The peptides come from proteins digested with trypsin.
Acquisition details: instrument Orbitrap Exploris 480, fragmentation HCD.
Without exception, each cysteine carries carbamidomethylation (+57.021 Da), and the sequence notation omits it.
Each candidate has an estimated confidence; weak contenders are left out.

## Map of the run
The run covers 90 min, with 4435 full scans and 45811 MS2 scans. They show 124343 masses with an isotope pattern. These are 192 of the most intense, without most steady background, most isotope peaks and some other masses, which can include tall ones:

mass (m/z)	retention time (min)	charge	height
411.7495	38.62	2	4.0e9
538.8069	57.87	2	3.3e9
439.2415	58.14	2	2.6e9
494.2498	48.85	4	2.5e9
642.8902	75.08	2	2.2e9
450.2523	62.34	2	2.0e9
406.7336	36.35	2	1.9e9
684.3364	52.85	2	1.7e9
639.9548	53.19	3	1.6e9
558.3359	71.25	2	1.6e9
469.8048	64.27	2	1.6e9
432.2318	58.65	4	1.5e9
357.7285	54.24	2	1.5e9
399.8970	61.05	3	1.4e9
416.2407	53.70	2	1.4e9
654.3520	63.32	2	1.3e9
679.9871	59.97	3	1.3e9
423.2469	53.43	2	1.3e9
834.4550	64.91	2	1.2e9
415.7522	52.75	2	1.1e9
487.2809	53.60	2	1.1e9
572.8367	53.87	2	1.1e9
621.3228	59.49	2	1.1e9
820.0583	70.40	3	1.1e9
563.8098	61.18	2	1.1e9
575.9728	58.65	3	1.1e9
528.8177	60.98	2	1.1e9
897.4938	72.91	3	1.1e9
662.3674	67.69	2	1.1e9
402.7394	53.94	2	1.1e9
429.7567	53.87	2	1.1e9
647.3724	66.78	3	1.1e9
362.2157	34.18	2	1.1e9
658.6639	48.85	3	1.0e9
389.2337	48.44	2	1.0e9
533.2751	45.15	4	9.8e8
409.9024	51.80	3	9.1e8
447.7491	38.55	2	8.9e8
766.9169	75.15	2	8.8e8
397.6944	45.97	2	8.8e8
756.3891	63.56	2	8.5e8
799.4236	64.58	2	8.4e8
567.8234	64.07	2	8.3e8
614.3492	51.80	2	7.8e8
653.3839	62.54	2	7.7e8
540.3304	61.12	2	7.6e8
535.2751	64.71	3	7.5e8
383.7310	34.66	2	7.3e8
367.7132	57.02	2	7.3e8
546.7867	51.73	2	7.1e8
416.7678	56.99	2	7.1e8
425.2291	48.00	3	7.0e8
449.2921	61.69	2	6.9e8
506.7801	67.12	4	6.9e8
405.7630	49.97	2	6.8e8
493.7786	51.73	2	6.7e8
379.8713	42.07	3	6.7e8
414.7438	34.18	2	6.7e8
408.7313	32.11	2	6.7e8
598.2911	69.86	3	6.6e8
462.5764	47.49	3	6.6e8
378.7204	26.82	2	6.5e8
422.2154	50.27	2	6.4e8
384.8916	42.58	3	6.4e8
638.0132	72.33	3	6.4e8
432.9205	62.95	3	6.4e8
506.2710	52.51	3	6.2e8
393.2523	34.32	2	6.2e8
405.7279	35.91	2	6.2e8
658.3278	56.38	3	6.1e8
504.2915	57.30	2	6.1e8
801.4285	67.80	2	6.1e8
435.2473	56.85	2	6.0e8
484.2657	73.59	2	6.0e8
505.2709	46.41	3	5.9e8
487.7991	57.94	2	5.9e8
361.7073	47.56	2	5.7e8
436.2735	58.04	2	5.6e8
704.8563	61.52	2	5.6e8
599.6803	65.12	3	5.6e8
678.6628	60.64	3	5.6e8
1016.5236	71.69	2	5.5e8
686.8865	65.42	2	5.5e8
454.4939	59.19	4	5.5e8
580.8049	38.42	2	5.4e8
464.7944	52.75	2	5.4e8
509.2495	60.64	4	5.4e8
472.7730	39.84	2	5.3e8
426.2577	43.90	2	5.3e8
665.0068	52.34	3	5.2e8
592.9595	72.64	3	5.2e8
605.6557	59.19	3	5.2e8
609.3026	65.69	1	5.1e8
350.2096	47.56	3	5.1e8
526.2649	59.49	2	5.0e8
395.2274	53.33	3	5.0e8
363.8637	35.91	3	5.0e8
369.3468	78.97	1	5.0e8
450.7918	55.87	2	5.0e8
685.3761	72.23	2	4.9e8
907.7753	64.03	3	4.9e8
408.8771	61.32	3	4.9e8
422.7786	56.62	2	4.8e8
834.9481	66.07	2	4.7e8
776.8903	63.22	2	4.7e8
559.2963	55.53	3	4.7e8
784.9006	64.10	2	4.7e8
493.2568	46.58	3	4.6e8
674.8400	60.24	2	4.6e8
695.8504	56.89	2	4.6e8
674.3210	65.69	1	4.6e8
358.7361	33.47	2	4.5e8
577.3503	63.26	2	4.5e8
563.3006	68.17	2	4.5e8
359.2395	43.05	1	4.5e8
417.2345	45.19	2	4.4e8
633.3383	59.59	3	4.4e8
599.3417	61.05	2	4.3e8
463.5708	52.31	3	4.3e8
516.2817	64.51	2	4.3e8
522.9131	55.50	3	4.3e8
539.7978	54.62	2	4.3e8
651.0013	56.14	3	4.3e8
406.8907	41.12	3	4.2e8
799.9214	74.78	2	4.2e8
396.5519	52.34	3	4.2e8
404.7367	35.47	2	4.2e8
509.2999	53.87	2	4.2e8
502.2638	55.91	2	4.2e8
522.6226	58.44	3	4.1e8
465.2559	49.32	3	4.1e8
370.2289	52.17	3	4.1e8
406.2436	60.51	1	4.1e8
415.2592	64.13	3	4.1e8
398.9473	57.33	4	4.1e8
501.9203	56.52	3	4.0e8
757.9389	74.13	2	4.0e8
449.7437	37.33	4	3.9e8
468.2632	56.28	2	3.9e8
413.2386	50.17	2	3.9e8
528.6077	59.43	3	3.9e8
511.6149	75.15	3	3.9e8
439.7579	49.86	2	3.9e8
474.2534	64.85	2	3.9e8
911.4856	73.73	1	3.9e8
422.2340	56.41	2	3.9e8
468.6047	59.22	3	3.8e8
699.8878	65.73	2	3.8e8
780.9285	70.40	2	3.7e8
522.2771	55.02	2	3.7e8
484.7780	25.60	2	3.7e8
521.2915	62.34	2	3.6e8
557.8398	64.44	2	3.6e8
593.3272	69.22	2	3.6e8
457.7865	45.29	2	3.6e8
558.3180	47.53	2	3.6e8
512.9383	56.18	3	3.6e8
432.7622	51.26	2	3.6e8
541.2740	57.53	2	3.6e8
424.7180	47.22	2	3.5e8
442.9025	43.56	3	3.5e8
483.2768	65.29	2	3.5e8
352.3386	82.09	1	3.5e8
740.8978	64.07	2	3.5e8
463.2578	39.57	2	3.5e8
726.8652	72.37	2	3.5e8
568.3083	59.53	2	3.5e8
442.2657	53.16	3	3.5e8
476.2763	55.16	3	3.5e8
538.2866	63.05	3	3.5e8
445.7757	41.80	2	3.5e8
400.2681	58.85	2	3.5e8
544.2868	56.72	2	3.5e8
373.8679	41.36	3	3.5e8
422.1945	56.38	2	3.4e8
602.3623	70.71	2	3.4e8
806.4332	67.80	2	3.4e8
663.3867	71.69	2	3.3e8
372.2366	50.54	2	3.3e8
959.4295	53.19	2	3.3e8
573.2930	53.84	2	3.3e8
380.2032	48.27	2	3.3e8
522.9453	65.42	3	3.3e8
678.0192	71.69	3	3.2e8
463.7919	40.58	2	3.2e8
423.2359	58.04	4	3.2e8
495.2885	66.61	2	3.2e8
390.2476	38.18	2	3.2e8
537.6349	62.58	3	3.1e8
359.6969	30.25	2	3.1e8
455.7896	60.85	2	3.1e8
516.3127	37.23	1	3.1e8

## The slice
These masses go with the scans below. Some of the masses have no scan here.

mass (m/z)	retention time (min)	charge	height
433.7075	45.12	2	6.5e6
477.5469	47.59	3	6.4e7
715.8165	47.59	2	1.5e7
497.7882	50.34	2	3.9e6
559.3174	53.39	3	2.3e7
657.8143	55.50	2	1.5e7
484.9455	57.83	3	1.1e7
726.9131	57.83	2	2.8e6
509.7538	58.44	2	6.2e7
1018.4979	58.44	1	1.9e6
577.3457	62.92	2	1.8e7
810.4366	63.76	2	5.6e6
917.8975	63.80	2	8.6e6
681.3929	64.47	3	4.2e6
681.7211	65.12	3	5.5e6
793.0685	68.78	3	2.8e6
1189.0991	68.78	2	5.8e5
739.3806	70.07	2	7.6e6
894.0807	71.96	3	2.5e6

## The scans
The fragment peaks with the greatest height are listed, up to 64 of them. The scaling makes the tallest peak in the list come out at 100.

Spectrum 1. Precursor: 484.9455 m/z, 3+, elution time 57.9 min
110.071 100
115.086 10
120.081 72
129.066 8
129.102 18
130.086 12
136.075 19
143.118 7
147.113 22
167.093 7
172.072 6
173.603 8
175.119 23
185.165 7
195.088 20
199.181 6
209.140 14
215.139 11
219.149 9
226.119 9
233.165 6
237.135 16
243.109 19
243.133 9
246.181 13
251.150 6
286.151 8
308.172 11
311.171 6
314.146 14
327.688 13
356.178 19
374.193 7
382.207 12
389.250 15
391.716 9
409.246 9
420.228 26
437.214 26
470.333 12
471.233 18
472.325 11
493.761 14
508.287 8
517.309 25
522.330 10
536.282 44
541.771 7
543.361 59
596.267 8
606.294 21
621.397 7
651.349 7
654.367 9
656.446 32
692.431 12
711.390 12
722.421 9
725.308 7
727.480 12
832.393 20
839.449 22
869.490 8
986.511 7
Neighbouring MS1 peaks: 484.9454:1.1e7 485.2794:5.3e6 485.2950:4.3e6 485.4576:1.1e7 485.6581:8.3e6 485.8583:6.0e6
Best hit: GHLEVPQAVIYVK, probability 99%
Fragment assignments:
Imm-H 110.07
b5 536.28
b4 437.21
y1 147.11
b2 195.09
Imm-Y 136.08
y1-H2O 129.10
y2 246.18
y6 692.43
y1-NH3 130.09
b3 308.17
y4 522.33
y3 409.25
a5 508.29
y5 621.40
a2 167.09

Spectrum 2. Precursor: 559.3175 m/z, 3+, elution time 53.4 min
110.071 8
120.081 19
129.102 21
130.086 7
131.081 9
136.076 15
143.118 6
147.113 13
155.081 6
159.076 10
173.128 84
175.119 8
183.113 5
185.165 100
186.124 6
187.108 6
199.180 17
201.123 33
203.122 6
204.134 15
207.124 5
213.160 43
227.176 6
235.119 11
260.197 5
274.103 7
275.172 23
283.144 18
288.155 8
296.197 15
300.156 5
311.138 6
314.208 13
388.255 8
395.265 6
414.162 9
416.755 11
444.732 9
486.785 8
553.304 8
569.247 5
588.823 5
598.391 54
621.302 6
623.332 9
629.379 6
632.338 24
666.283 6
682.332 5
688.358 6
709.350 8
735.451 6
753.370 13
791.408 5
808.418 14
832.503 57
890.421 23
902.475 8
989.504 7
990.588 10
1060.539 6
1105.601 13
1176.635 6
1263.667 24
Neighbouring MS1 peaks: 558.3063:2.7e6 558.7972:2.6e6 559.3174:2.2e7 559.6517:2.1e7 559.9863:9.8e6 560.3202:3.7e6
Best hit: LVTVSADGTPHPIIAGK, probability 99%
Fragment assignments:
a2 185.17
int VT-CO 173.13
y8 832.50
y6 598.39
b2 213.16
int VT 201.12
y13 1263.67
y13++ 632.34
y3 275.17
y1-H2O 129.10
int II-CO 199.18
y2 204.13
b3-H2O 296.20
y1 147.11
y11 1105.60
b3 314.21
int PH 235.12
y8++ 416.76
int SA 159.08
y13-H2O++ 623.33
int SA-CO 131.08
Imm-H 110.07
y4 388.26
int TVS 288.16
y10-H2O++ 486.79
y11++ 553.30
y1-NH3 130.09
int SAD 274.10
y12 1176.64
y2-NH3 187.11
int II 227.18
int PHPIIA 629.38
b11-H2O 1060.54
y7 735.45
y2-H2O 186.12
b4-H2O 395.27
y12++ 588.82
int PH-CO 207.12
int VT-H2O 183.11

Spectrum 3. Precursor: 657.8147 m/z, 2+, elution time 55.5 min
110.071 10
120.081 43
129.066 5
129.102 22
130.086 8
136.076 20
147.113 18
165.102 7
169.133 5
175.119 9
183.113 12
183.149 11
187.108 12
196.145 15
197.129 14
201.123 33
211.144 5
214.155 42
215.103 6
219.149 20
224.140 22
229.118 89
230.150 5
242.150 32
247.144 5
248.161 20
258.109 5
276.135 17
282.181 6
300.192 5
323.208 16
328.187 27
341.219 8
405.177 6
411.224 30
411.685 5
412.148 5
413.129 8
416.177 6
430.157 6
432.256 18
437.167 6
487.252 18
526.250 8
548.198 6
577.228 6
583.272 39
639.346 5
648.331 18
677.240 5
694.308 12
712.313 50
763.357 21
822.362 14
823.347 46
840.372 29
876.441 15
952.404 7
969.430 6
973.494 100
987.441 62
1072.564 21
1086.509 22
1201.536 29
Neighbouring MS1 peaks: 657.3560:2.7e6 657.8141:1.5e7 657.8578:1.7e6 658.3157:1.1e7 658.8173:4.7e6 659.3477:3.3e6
Best hit: IDVFQEGDYTK, probability 99%
Fragment assignments:
b2 229.12
y8 987.44
y6 712.31
y7-NH3 823.35
Imm-F 120.08
y5 583.27
a2 201.12
y3 411.22
y10 1201.54
y7 840.37
b3 328.19
y9 1086.51
y1-H2O 129.10
y2 248.16
int VF-CO 219.15
Imm-Y 136.08
y1 147.11
int FQ 276.14
y7-H2O 822.36
int DV-CO 187.11
y6-H2O 694.31
y4 526.25
y1-NH3 130.09
int GDYT 437.17
int QEGD 430.16
int DV 215.10
int FQE 405.18
y8-H2O 969.43
int VF 247.14
int QE 258.11
y2-H2O 230.15
y7-H2O++ 411.69
a3 300.19

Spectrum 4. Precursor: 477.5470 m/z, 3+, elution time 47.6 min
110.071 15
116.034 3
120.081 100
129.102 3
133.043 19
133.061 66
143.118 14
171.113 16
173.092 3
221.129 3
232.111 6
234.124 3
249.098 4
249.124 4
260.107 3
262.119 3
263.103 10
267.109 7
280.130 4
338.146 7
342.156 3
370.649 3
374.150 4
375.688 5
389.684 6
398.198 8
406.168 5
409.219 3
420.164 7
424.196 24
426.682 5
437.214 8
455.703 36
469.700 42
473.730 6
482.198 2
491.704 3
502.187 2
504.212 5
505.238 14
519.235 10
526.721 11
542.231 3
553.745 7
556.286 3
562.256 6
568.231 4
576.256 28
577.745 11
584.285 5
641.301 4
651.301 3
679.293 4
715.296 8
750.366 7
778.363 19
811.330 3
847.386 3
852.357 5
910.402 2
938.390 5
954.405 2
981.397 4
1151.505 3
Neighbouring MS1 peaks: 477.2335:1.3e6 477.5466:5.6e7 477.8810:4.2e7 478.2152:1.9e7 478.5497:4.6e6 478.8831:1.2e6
Best hit: VAEHFGHCVNFN, probability 99%
Fragment assignments:
Imm-F 120.08
y1 133.06
b8++ 469.70
b10++ 576.26
b7 778.36
Imm-C(cam) 133.04
b2 171.11
Imm-H 110.07
a2 143.12
b9++ 519.24
y2-NH3 263.10
b4 437.21
int AEH 338.15
int EH 267.11
a7 750.37
int CV-CO 232.11
b7++ 389.68
b8 938.39
b5 584.29
int EH-H2O 249.10
int CVN 374.15
y2 280.13
b6 641.30
a4 409.22
a5 556.29
int HFG 342.16
y1-NH3 116.03
b10 1151.51
int CV 260.11
y2-H2O 262.12
int FGHC 502.19
a8 910.40

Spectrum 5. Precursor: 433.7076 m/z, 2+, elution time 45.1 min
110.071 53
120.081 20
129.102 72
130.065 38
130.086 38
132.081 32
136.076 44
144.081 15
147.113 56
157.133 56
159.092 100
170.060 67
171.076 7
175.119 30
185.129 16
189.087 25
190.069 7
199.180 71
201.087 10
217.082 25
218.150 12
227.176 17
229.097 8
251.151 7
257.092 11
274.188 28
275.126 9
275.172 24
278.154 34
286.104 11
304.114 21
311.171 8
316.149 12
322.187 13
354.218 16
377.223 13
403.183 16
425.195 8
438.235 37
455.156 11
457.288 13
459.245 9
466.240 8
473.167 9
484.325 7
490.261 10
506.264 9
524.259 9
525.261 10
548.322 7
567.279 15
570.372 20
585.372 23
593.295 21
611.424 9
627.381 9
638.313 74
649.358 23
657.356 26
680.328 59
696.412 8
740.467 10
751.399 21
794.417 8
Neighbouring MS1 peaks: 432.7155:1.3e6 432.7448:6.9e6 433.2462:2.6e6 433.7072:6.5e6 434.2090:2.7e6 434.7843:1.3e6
Best hit: WSSEVMK, probability 98%
Fragment assignments:
Imm-W 159.09
y1-H2O 129.10
y6 680.33
y1 147.11
y1-NH3 130.09
y2 278.15
int SSE 304.11
y5 593.30
int SSEV 403.18
y3 377.22
int SEV 316.15
int SSE-H2O 286.10
y4 506.26
p-NH3++ 425.20

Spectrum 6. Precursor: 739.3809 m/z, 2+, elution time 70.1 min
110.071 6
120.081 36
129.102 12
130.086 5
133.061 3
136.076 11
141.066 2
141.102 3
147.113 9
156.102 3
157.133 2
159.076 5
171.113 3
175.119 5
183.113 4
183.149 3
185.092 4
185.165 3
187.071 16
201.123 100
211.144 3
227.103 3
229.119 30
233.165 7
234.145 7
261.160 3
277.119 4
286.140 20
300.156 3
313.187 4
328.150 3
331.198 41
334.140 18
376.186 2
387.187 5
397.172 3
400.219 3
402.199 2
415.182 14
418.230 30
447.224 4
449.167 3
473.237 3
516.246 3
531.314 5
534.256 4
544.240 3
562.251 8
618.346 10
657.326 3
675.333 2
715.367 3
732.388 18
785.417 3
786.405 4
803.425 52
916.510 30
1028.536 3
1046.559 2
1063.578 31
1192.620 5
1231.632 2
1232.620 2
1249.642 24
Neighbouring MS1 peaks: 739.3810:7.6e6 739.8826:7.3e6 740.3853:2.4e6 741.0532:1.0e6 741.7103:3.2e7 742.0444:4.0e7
Best hit: DIGEFIANSLSPSK, probability 99%
Fragment assignments:
a2 201.12
y8 803.43
y3 331.20
Imm-F 120.08
y10 1063.58
b2 229.12
y4 418.23
y9 916.51
y12 1249.64
b3 286.14
y7 732.39
int GEF 334.14
int GE 187.07
b4 415.18
y1-H2O 129.10
y6 618.35
y1 147.11
b5 562.25
int FI-CO 233.17
y2 234.15
y5 531.31
int GE-CO 159.08
y1-NH3 130.09
a4 387.19
y11 1192.62
int EF 277.12
int IGEF 447.22
y8-NH3 786.41
a5 534.26
y3-H2O 313.19
int SP 185.09
int IGE 300.16
int FI 261.16
y4-H2O 400.22
int IG 171.11
y8-H2O 785.42
y7-NH3 715.37
b4-H2O 397.17
b5-H2O 544.24
b6-H2O 657.33
y12-NH3 1232.62
int NSLS 402.20
y12-H2O 1231.63
b6 675.33
y10-NH3 1046.56

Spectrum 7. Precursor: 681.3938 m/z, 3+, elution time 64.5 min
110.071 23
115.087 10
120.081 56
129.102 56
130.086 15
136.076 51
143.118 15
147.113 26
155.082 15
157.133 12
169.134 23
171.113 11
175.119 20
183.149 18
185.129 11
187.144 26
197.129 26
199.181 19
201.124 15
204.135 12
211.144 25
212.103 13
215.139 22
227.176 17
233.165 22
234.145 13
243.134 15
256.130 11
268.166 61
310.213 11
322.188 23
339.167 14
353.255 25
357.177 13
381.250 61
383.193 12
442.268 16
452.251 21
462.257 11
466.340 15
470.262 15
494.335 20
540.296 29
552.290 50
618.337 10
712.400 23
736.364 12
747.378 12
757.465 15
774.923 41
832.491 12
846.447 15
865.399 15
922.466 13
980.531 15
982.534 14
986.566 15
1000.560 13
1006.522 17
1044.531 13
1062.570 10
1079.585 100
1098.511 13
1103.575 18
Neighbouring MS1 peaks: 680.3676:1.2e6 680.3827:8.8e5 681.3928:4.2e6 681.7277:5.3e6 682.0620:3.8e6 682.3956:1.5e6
Best hit: IPVALPGTTLPNGVHIEVSK, probability 99%
Fragment assignments:
y10 1079.59
int PVA 268.17
b4 381.25
y1-H2O 129.10
y15++ 774.92
y10++ 540.30
y1 147.11
b2 211.14
a4 353.26
y6 712.40
Imm-H 110.07
b5 494.34
a2 183.15
a5 466.34
int PGTTL 470.26
y1-NH3 130.09
y9 982.53
y2 234.15
int PGTT 357.18
b9-H2O 832.49
int PGT 256.13
b3 310.21
y4 462.26
int PNGVHI 618.34

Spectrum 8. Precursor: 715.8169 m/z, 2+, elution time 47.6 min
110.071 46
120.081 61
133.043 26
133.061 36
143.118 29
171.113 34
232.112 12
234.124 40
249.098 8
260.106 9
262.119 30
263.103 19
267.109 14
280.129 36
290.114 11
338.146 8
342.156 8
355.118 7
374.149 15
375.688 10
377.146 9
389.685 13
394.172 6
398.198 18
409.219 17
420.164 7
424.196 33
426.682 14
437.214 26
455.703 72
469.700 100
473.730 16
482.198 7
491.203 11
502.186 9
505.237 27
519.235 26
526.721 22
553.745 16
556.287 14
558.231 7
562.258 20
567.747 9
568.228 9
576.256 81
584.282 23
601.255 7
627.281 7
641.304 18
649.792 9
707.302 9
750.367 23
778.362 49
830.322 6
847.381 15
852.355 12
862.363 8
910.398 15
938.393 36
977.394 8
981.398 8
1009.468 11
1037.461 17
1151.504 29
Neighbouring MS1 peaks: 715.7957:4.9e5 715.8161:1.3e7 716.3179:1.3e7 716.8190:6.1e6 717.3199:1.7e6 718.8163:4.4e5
The same neutral mass as scan 4, at another charge and at about the same time. The peaks in common include that scan's b7++, b8, b8++, b9++, b10, b10++, y1 and y2.
Best hit: VAEHFGHCVNFN, probability 99%
Fragment assignments:
b8++ 469.70
b10++ 576.26
Imm-F 120.08
b7 778.36
Imm-H 110.07
b8 938.39
y1 133.06
y2 280.13
b2 171.11
y2-H2O 262.12
a2 143.12
b10 1151.50
b9++ 519.24
b4 437.21
Imm-C(cam) 133.04
a7 750.37
b5 584.28
y2-NH3 263.10
b6 641.30
a4 409.22
b9 1037.46
a8 910.40
int CVN 374.15
int EH 267.11
a5 556.29
b7++ 389.69
int CV-CO 232.11
a9 1009.47
y3-NH3 377.15
int CV 260.11
p-NH3++ 707.30
int FGHC 502.19
b11++ 649.79
b10-NH3++ 567.75
int AEH 338.15
int EH-H2O 249.10
y8-NH3 977.39
int HFG 342.16
int GHC 355.12
y3 394.17
y7-NH3 830.32

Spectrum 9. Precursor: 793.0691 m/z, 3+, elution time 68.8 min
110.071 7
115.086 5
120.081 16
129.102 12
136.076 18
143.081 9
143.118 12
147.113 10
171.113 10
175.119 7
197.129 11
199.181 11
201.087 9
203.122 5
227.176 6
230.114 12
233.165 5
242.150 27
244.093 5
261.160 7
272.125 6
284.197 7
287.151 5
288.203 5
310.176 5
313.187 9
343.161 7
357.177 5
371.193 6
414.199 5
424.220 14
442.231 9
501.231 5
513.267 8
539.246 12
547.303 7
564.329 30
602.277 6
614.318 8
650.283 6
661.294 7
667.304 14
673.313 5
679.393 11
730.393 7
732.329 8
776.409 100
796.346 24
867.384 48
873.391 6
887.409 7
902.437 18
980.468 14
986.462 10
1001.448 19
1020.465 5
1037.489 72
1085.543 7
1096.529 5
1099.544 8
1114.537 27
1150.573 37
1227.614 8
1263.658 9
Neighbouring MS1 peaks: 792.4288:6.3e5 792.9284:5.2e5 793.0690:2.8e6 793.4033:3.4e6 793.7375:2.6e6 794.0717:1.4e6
Best hit: AAVAEATSGENLLIGIAEQDNYK, probability 99%
Fragment assignments:
y9 1037.49
y7 867.38
y10 1150.57
b3 242.15
b12 1114.54
y6 796.35
b11 1001.45
Imm-Y 136.08
y8 980.47
y5 667.30
y3 424.22
y4 539.25
int AV-CO 143.12
y1-H2O 129.10
int LL-CO 199.18
int AV 171.11
y1 147.11
b5 442.23
b2 143.08
b4 313.19
y11 1263.66
int AE 201.09
b7 614.32
b13 1227.61
b6 513.27
b10 887.41
int LIG 284.20
y5-NH3 650.28
int LL 227.18
int AVAE 371.19
int AEA 272.13
int GENL 414.20
a2 115.09
y2 310.18
int ENL 357.18
int EN 244.09
y9-NH3 1020.47
b12-H2O 1096.53

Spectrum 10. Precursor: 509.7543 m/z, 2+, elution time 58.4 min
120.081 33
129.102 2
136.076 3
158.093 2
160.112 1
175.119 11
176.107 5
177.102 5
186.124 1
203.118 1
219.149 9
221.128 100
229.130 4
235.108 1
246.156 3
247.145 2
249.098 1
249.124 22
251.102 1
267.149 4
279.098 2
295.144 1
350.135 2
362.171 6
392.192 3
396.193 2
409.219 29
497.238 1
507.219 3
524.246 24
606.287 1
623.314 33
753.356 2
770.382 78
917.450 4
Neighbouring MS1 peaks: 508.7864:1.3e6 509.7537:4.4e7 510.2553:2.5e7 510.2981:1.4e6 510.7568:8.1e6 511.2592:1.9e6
Best hit: TFFVDYAR, probability 99%
Fragment assignments:
a2 221.13
y6 770.38
Imm-F 120.08
y5 623.31
y3 409.22
y4 524.25
b2 249.12
y1 175.12
int FV-CO 219.15
int FVD 362.17
int FF-CO 267.15
y2-NH3 229.13
y7 917.45
Imm-Y 136.08
y4-NH3 507.22
y3-NH3 392.19
y2 246.16
y6-NH3 753.36
int FV 247.15
int DY 279.10
b3 396.19
int DYA 350.14
y1-NH3 158.09
int FF 295.14
int DY-CO 251.10
y5-NH3 606.29
int YA 235.11

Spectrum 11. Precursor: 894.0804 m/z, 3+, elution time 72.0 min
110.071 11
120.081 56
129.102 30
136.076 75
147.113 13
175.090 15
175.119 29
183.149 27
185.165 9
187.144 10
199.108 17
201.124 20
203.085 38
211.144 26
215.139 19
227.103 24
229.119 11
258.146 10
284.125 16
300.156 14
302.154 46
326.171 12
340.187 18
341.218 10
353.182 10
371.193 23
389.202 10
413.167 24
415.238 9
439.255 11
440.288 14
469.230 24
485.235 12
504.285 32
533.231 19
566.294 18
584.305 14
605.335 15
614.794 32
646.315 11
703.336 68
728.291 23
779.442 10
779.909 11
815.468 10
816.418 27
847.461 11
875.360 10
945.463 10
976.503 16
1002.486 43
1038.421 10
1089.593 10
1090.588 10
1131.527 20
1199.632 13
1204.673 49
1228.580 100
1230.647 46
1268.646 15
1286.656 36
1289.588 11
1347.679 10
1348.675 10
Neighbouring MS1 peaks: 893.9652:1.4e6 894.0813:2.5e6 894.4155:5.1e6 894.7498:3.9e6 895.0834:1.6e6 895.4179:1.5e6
Best hit: AMVLPMTGPEDFYPEGEIGIENDR, probability 99%
Fragment assignments:
y11 1228.58
Imm-Y 136.08
y6 703.34
Imm-F 120.08
b3 302.15
y9 1002.49
b2 203.09
y11++ 614.79
y1 175.12
int LP-CO 183.15
y7 816.42
int LP 211.14
int PEGE 413.17
int PE 227.10
y10 1131.53
y4 533.23
int PE-CO 199.11
int GPE 284.13
a2 175.09
int GEI 300.16
y5 646.32
b12 1289.59
y8 945.46
b4 415.24

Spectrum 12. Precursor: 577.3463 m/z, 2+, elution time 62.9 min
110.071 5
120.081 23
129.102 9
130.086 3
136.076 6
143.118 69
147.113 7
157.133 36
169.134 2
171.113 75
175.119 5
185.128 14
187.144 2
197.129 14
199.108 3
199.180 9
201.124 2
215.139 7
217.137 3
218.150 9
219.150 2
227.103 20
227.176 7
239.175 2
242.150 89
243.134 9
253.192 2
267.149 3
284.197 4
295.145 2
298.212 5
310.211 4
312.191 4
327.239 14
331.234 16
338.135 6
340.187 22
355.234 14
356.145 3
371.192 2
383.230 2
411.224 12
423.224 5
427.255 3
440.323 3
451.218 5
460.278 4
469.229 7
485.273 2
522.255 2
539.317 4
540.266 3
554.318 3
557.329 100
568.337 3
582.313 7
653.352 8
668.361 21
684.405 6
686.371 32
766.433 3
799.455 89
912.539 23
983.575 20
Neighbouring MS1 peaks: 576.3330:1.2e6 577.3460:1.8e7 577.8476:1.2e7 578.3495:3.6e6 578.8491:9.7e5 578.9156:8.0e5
Best hit: GLAILEPEIAK, probability 99%
Fragment assignments:
y5 557.33
y7 799.46
b3 242.15
b2 171.11
a2 143.12
int LA-CO 157.13
y6 686.37
y8 912.54
int LEP 340.19
y6-H2O 668.36
y9 983.58
int EP 227.10
y3 331.23
int LA 185.13
b4 355.23
a4 327.24
int PEIA 411.22
y2 218.15
int IL-CO 199.18
int LE 243.13
y1-H2O 129.10
y1 147.11
int LEPE 469.23
int IL 227.18
int LE-CO 215.14
int EPE-H2O 338.14
int LAI 298.21
y5-H2O 539.32
y4 460.28
int AILE 427.26
int EP-CO 199.11
y1-NH3 130.09
p-H2O++ 568.34
int EPE 356.15
y2-NH3 201.12

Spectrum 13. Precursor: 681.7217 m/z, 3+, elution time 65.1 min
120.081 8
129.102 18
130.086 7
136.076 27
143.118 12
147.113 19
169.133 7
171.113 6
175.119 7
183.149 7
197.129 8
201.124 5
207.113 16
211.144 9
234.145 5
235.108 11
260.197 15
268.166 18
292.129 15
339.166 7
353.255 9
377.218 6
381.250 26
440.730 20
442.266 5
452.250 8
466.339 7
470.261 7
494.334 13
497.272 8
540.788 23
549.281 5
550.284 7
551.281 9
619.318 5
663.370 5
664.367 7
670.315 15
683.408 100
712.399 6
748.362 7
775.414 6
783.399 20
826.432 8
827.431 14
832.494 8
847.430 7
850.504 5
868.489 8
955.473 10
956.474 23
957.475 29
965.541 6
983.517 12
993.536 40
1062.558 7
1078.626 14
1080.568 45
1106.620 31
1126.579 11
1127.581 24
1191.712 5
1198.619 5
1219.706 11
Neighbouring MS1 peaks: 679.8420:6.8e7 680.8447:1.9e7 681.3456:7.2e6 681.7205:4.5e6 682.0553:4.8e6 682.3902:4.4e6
Against scan 7, this peptide measures about 0.98 Da heavier. Recurring here: that scan's b2, b4, b5, y1, y2 and y6. Shifted by that mass, divided by the ion's charge: scan 7's y9 to 983.52, y10 to 1080.57, y10++ to 540.79, y15++ to 775.41.
Best hit: IPVALPGTTLPN(+0.98)GVHIEVSK, probability 99%
Fragment assignments:
y10 1080.57
b4 381.25
y10++ 540.79
y1 147.11
int PVA 268.17
y1-H2O 129.10
b5 494.33
y9 983.52
b2 211.14
a4 353.26
b9-H2O 832.49
y8 868.49
y10-H2O 1062.56
y1-NH3 130.09
int PGTTL 470.26
a2 183.15
a5 466.34
y15++ 775.41
y19++ 965.54
y6 712.40
b9 850.50
y2 234.15
int PN(+0.98)GVHI 619.32

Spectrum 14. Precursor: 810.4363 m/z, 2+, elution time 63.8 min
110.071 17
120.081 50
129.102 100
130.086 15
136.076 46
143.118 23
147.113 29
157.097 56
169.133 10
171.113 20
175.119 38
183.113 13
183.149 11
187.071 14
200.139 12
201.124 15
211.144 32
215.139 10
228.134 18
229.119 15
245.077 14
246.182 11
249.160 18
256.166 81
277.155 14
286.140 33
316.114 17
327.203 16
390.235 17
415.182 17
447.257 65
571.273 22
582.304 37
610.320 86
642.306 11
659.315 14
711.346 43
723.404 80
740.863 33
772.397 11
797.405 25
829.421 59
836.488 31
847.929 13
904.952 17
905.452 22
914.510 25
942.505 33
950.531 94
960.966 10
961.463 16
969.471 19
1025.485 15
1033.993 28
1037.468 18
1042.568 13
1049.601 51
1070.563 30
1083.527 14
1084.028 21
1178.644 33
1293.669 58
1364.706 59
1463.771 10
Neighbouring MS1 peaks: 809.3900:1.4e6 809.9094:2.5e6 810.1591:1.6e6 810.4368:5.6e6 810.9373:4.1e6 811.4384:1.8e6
Best hit: GVVADEVNILYGGSVK, probability 99%
Fragment assignments:
a2 129.10
y9 950.53
y6 610.32
b3 256.17
y7 723.40
y5 447.26
y13 1364.71
y12 1293.67
b2 157.10
y10 1049.60
Imm-Y 136.08
y11 1178.64
int VAD 286.14
y8 836.49
y1 147.11
int VA-CO 143.12
b6 571.27
int VA 171.11
int NI 228.13
int LY-CO 249.16
int VADE 415.18
int ADE 316.11
y4 390.24
b4 327.20
int EV 229.12
int EV-CO 201.12
y1-NH3 130.09
int AD 187.07
int LY 277.16
int DE 245.08
int NI-CO 200.14
y2 246.18
y14 1463.77

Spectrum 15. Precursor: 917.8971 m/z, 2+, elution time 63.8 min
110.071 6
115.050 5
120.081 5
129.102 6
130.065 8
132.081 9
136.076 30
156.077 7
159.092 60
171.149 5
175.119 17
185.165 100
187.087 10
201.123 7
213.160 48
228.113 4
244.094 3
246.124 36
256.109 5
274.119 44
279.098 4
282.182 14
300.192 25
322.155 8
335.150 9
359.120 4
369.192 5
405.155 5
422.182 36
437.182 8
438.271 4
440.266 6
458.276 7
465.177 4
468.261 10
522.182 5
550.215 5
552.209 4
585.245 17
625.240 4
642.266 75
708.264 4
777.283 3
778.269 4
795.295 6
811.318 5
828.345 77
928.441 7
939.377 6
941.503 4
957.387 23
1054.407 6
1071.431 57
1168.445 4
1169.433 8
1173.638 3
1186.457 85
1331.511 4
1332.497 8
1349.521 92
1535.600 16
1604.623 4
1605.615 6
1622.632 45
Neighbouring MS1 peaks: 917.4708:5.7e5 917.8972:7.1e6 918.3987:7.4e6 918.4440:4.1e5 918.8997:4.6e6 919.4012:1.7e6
Best hit: VISWYDNEWGYSCR, probability 99%
Fragment assignments:
a2 185.17
y10 1349.52
y9 1186.46
y6 828.35
y5 642.27
Imm-W 159.09
y8 1071.43
b2 213.16
y12 1622.63
int SW 274.12
int SW-CO 246.12
y3 422.18
Imm-Y 136.08
b3 300.19
y7 957.39
y4 585.25
y1 175.12
y11 1535.60
b3-H2O 282.18
b4-H2O 468.26
y2 335.15
int SWY 437.18
y9-NH3 1169.43
y10-NH3 1332.50
int IS 201.12
y12-NH3 1605.62
y8-NH3 1054.41
y7-H2O 939.38
int YDNE 522.18
y6-NH3 811.32
y3-NH3 405.16
int SW-H2O 256.11
int SWYD 552.21
y10-H2O 1331.51
int WYD 465.18
int YD 279.10
y9-H2O 1168.45
y12-H2O 1604.62
y5-NH3 625.24
int DNE 359.12
int NE 244.09

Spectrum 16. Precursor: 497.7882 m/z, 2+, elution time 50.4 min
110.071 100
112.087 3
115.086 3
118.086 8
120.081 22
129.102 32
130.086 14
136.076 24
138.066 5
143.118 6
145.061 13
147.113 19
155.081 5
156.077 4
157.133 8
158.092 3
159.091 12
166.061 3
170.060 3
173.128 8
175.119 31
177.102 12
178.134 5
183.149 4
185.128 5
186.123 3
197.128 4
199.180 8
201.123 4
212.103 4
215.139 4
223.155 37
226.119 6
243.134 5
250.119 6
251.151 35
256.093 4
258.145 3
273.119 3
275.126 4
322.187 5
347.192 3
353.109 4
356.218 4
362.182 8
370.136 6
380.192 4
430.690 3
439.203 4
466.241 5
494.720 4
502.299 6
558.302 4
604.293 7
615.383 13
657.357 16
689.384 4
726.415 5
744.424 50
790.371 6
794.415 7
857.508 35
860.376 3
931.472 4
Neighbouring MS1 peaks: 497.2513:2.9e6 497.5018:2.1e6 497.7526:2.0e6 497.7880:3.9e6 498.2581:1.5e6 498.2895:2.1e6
Best hit: HLEIIVDR, probability 99%
Fragment assignments:
Imm-H 110.07
y6 744.42
a2 223.16
y7 857.51
b2 251.15
y1 175.12
y5 615.38
b3-H2O 362.18
y4 502.30
int LE 243.13
y6-H2O 726.42
b3 380.19
int LE-CO 215.14
int LEI 356.22
y1-NH3 158.09
Imm-R-NH3 112.09
y2-NH3 273.12

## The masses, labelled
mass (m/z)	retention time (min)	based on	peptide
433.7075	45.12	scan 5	WSSEVMK
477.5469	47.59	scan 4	VAEHFGHCVNFN
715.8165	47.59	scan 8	VAEHFGHCVNFN
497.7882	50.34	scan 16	HLEIIVDR
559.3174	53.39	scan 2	LVTVSADGTPHPIIAGK
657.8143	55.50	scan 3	IDVFQEGDYTK
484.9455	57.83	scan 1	GHLEVPQAVIYVK
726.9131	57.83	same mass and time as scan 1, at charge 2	GHLEVPQAVIYVK
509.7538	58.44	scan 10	TFFVDYAR
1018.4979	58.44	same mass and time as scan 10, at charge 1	TFFVDYAR
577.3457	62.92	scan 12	GLAILEPEIAK
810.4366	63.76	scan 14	GVVADEVNILYGGSVK
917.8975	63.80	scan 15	VISWYDNEWGYSCR
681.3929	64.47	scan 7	IPVALPGTTLPNGVHIEVSK
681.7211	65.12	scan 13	IPVALPGTTLPN(+0.98)GVHIEVSK
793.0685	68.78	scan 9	AAVAEATSGENLLIGIAEQDNYK
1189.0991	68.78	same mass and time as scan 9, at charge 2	AAVAEATSGENLLIGIAEQDNYK
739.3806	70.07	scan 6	DIGEFIANSLSPSK
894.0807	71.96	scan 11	AMVLPMTGPEDFYPEGEIGIENDR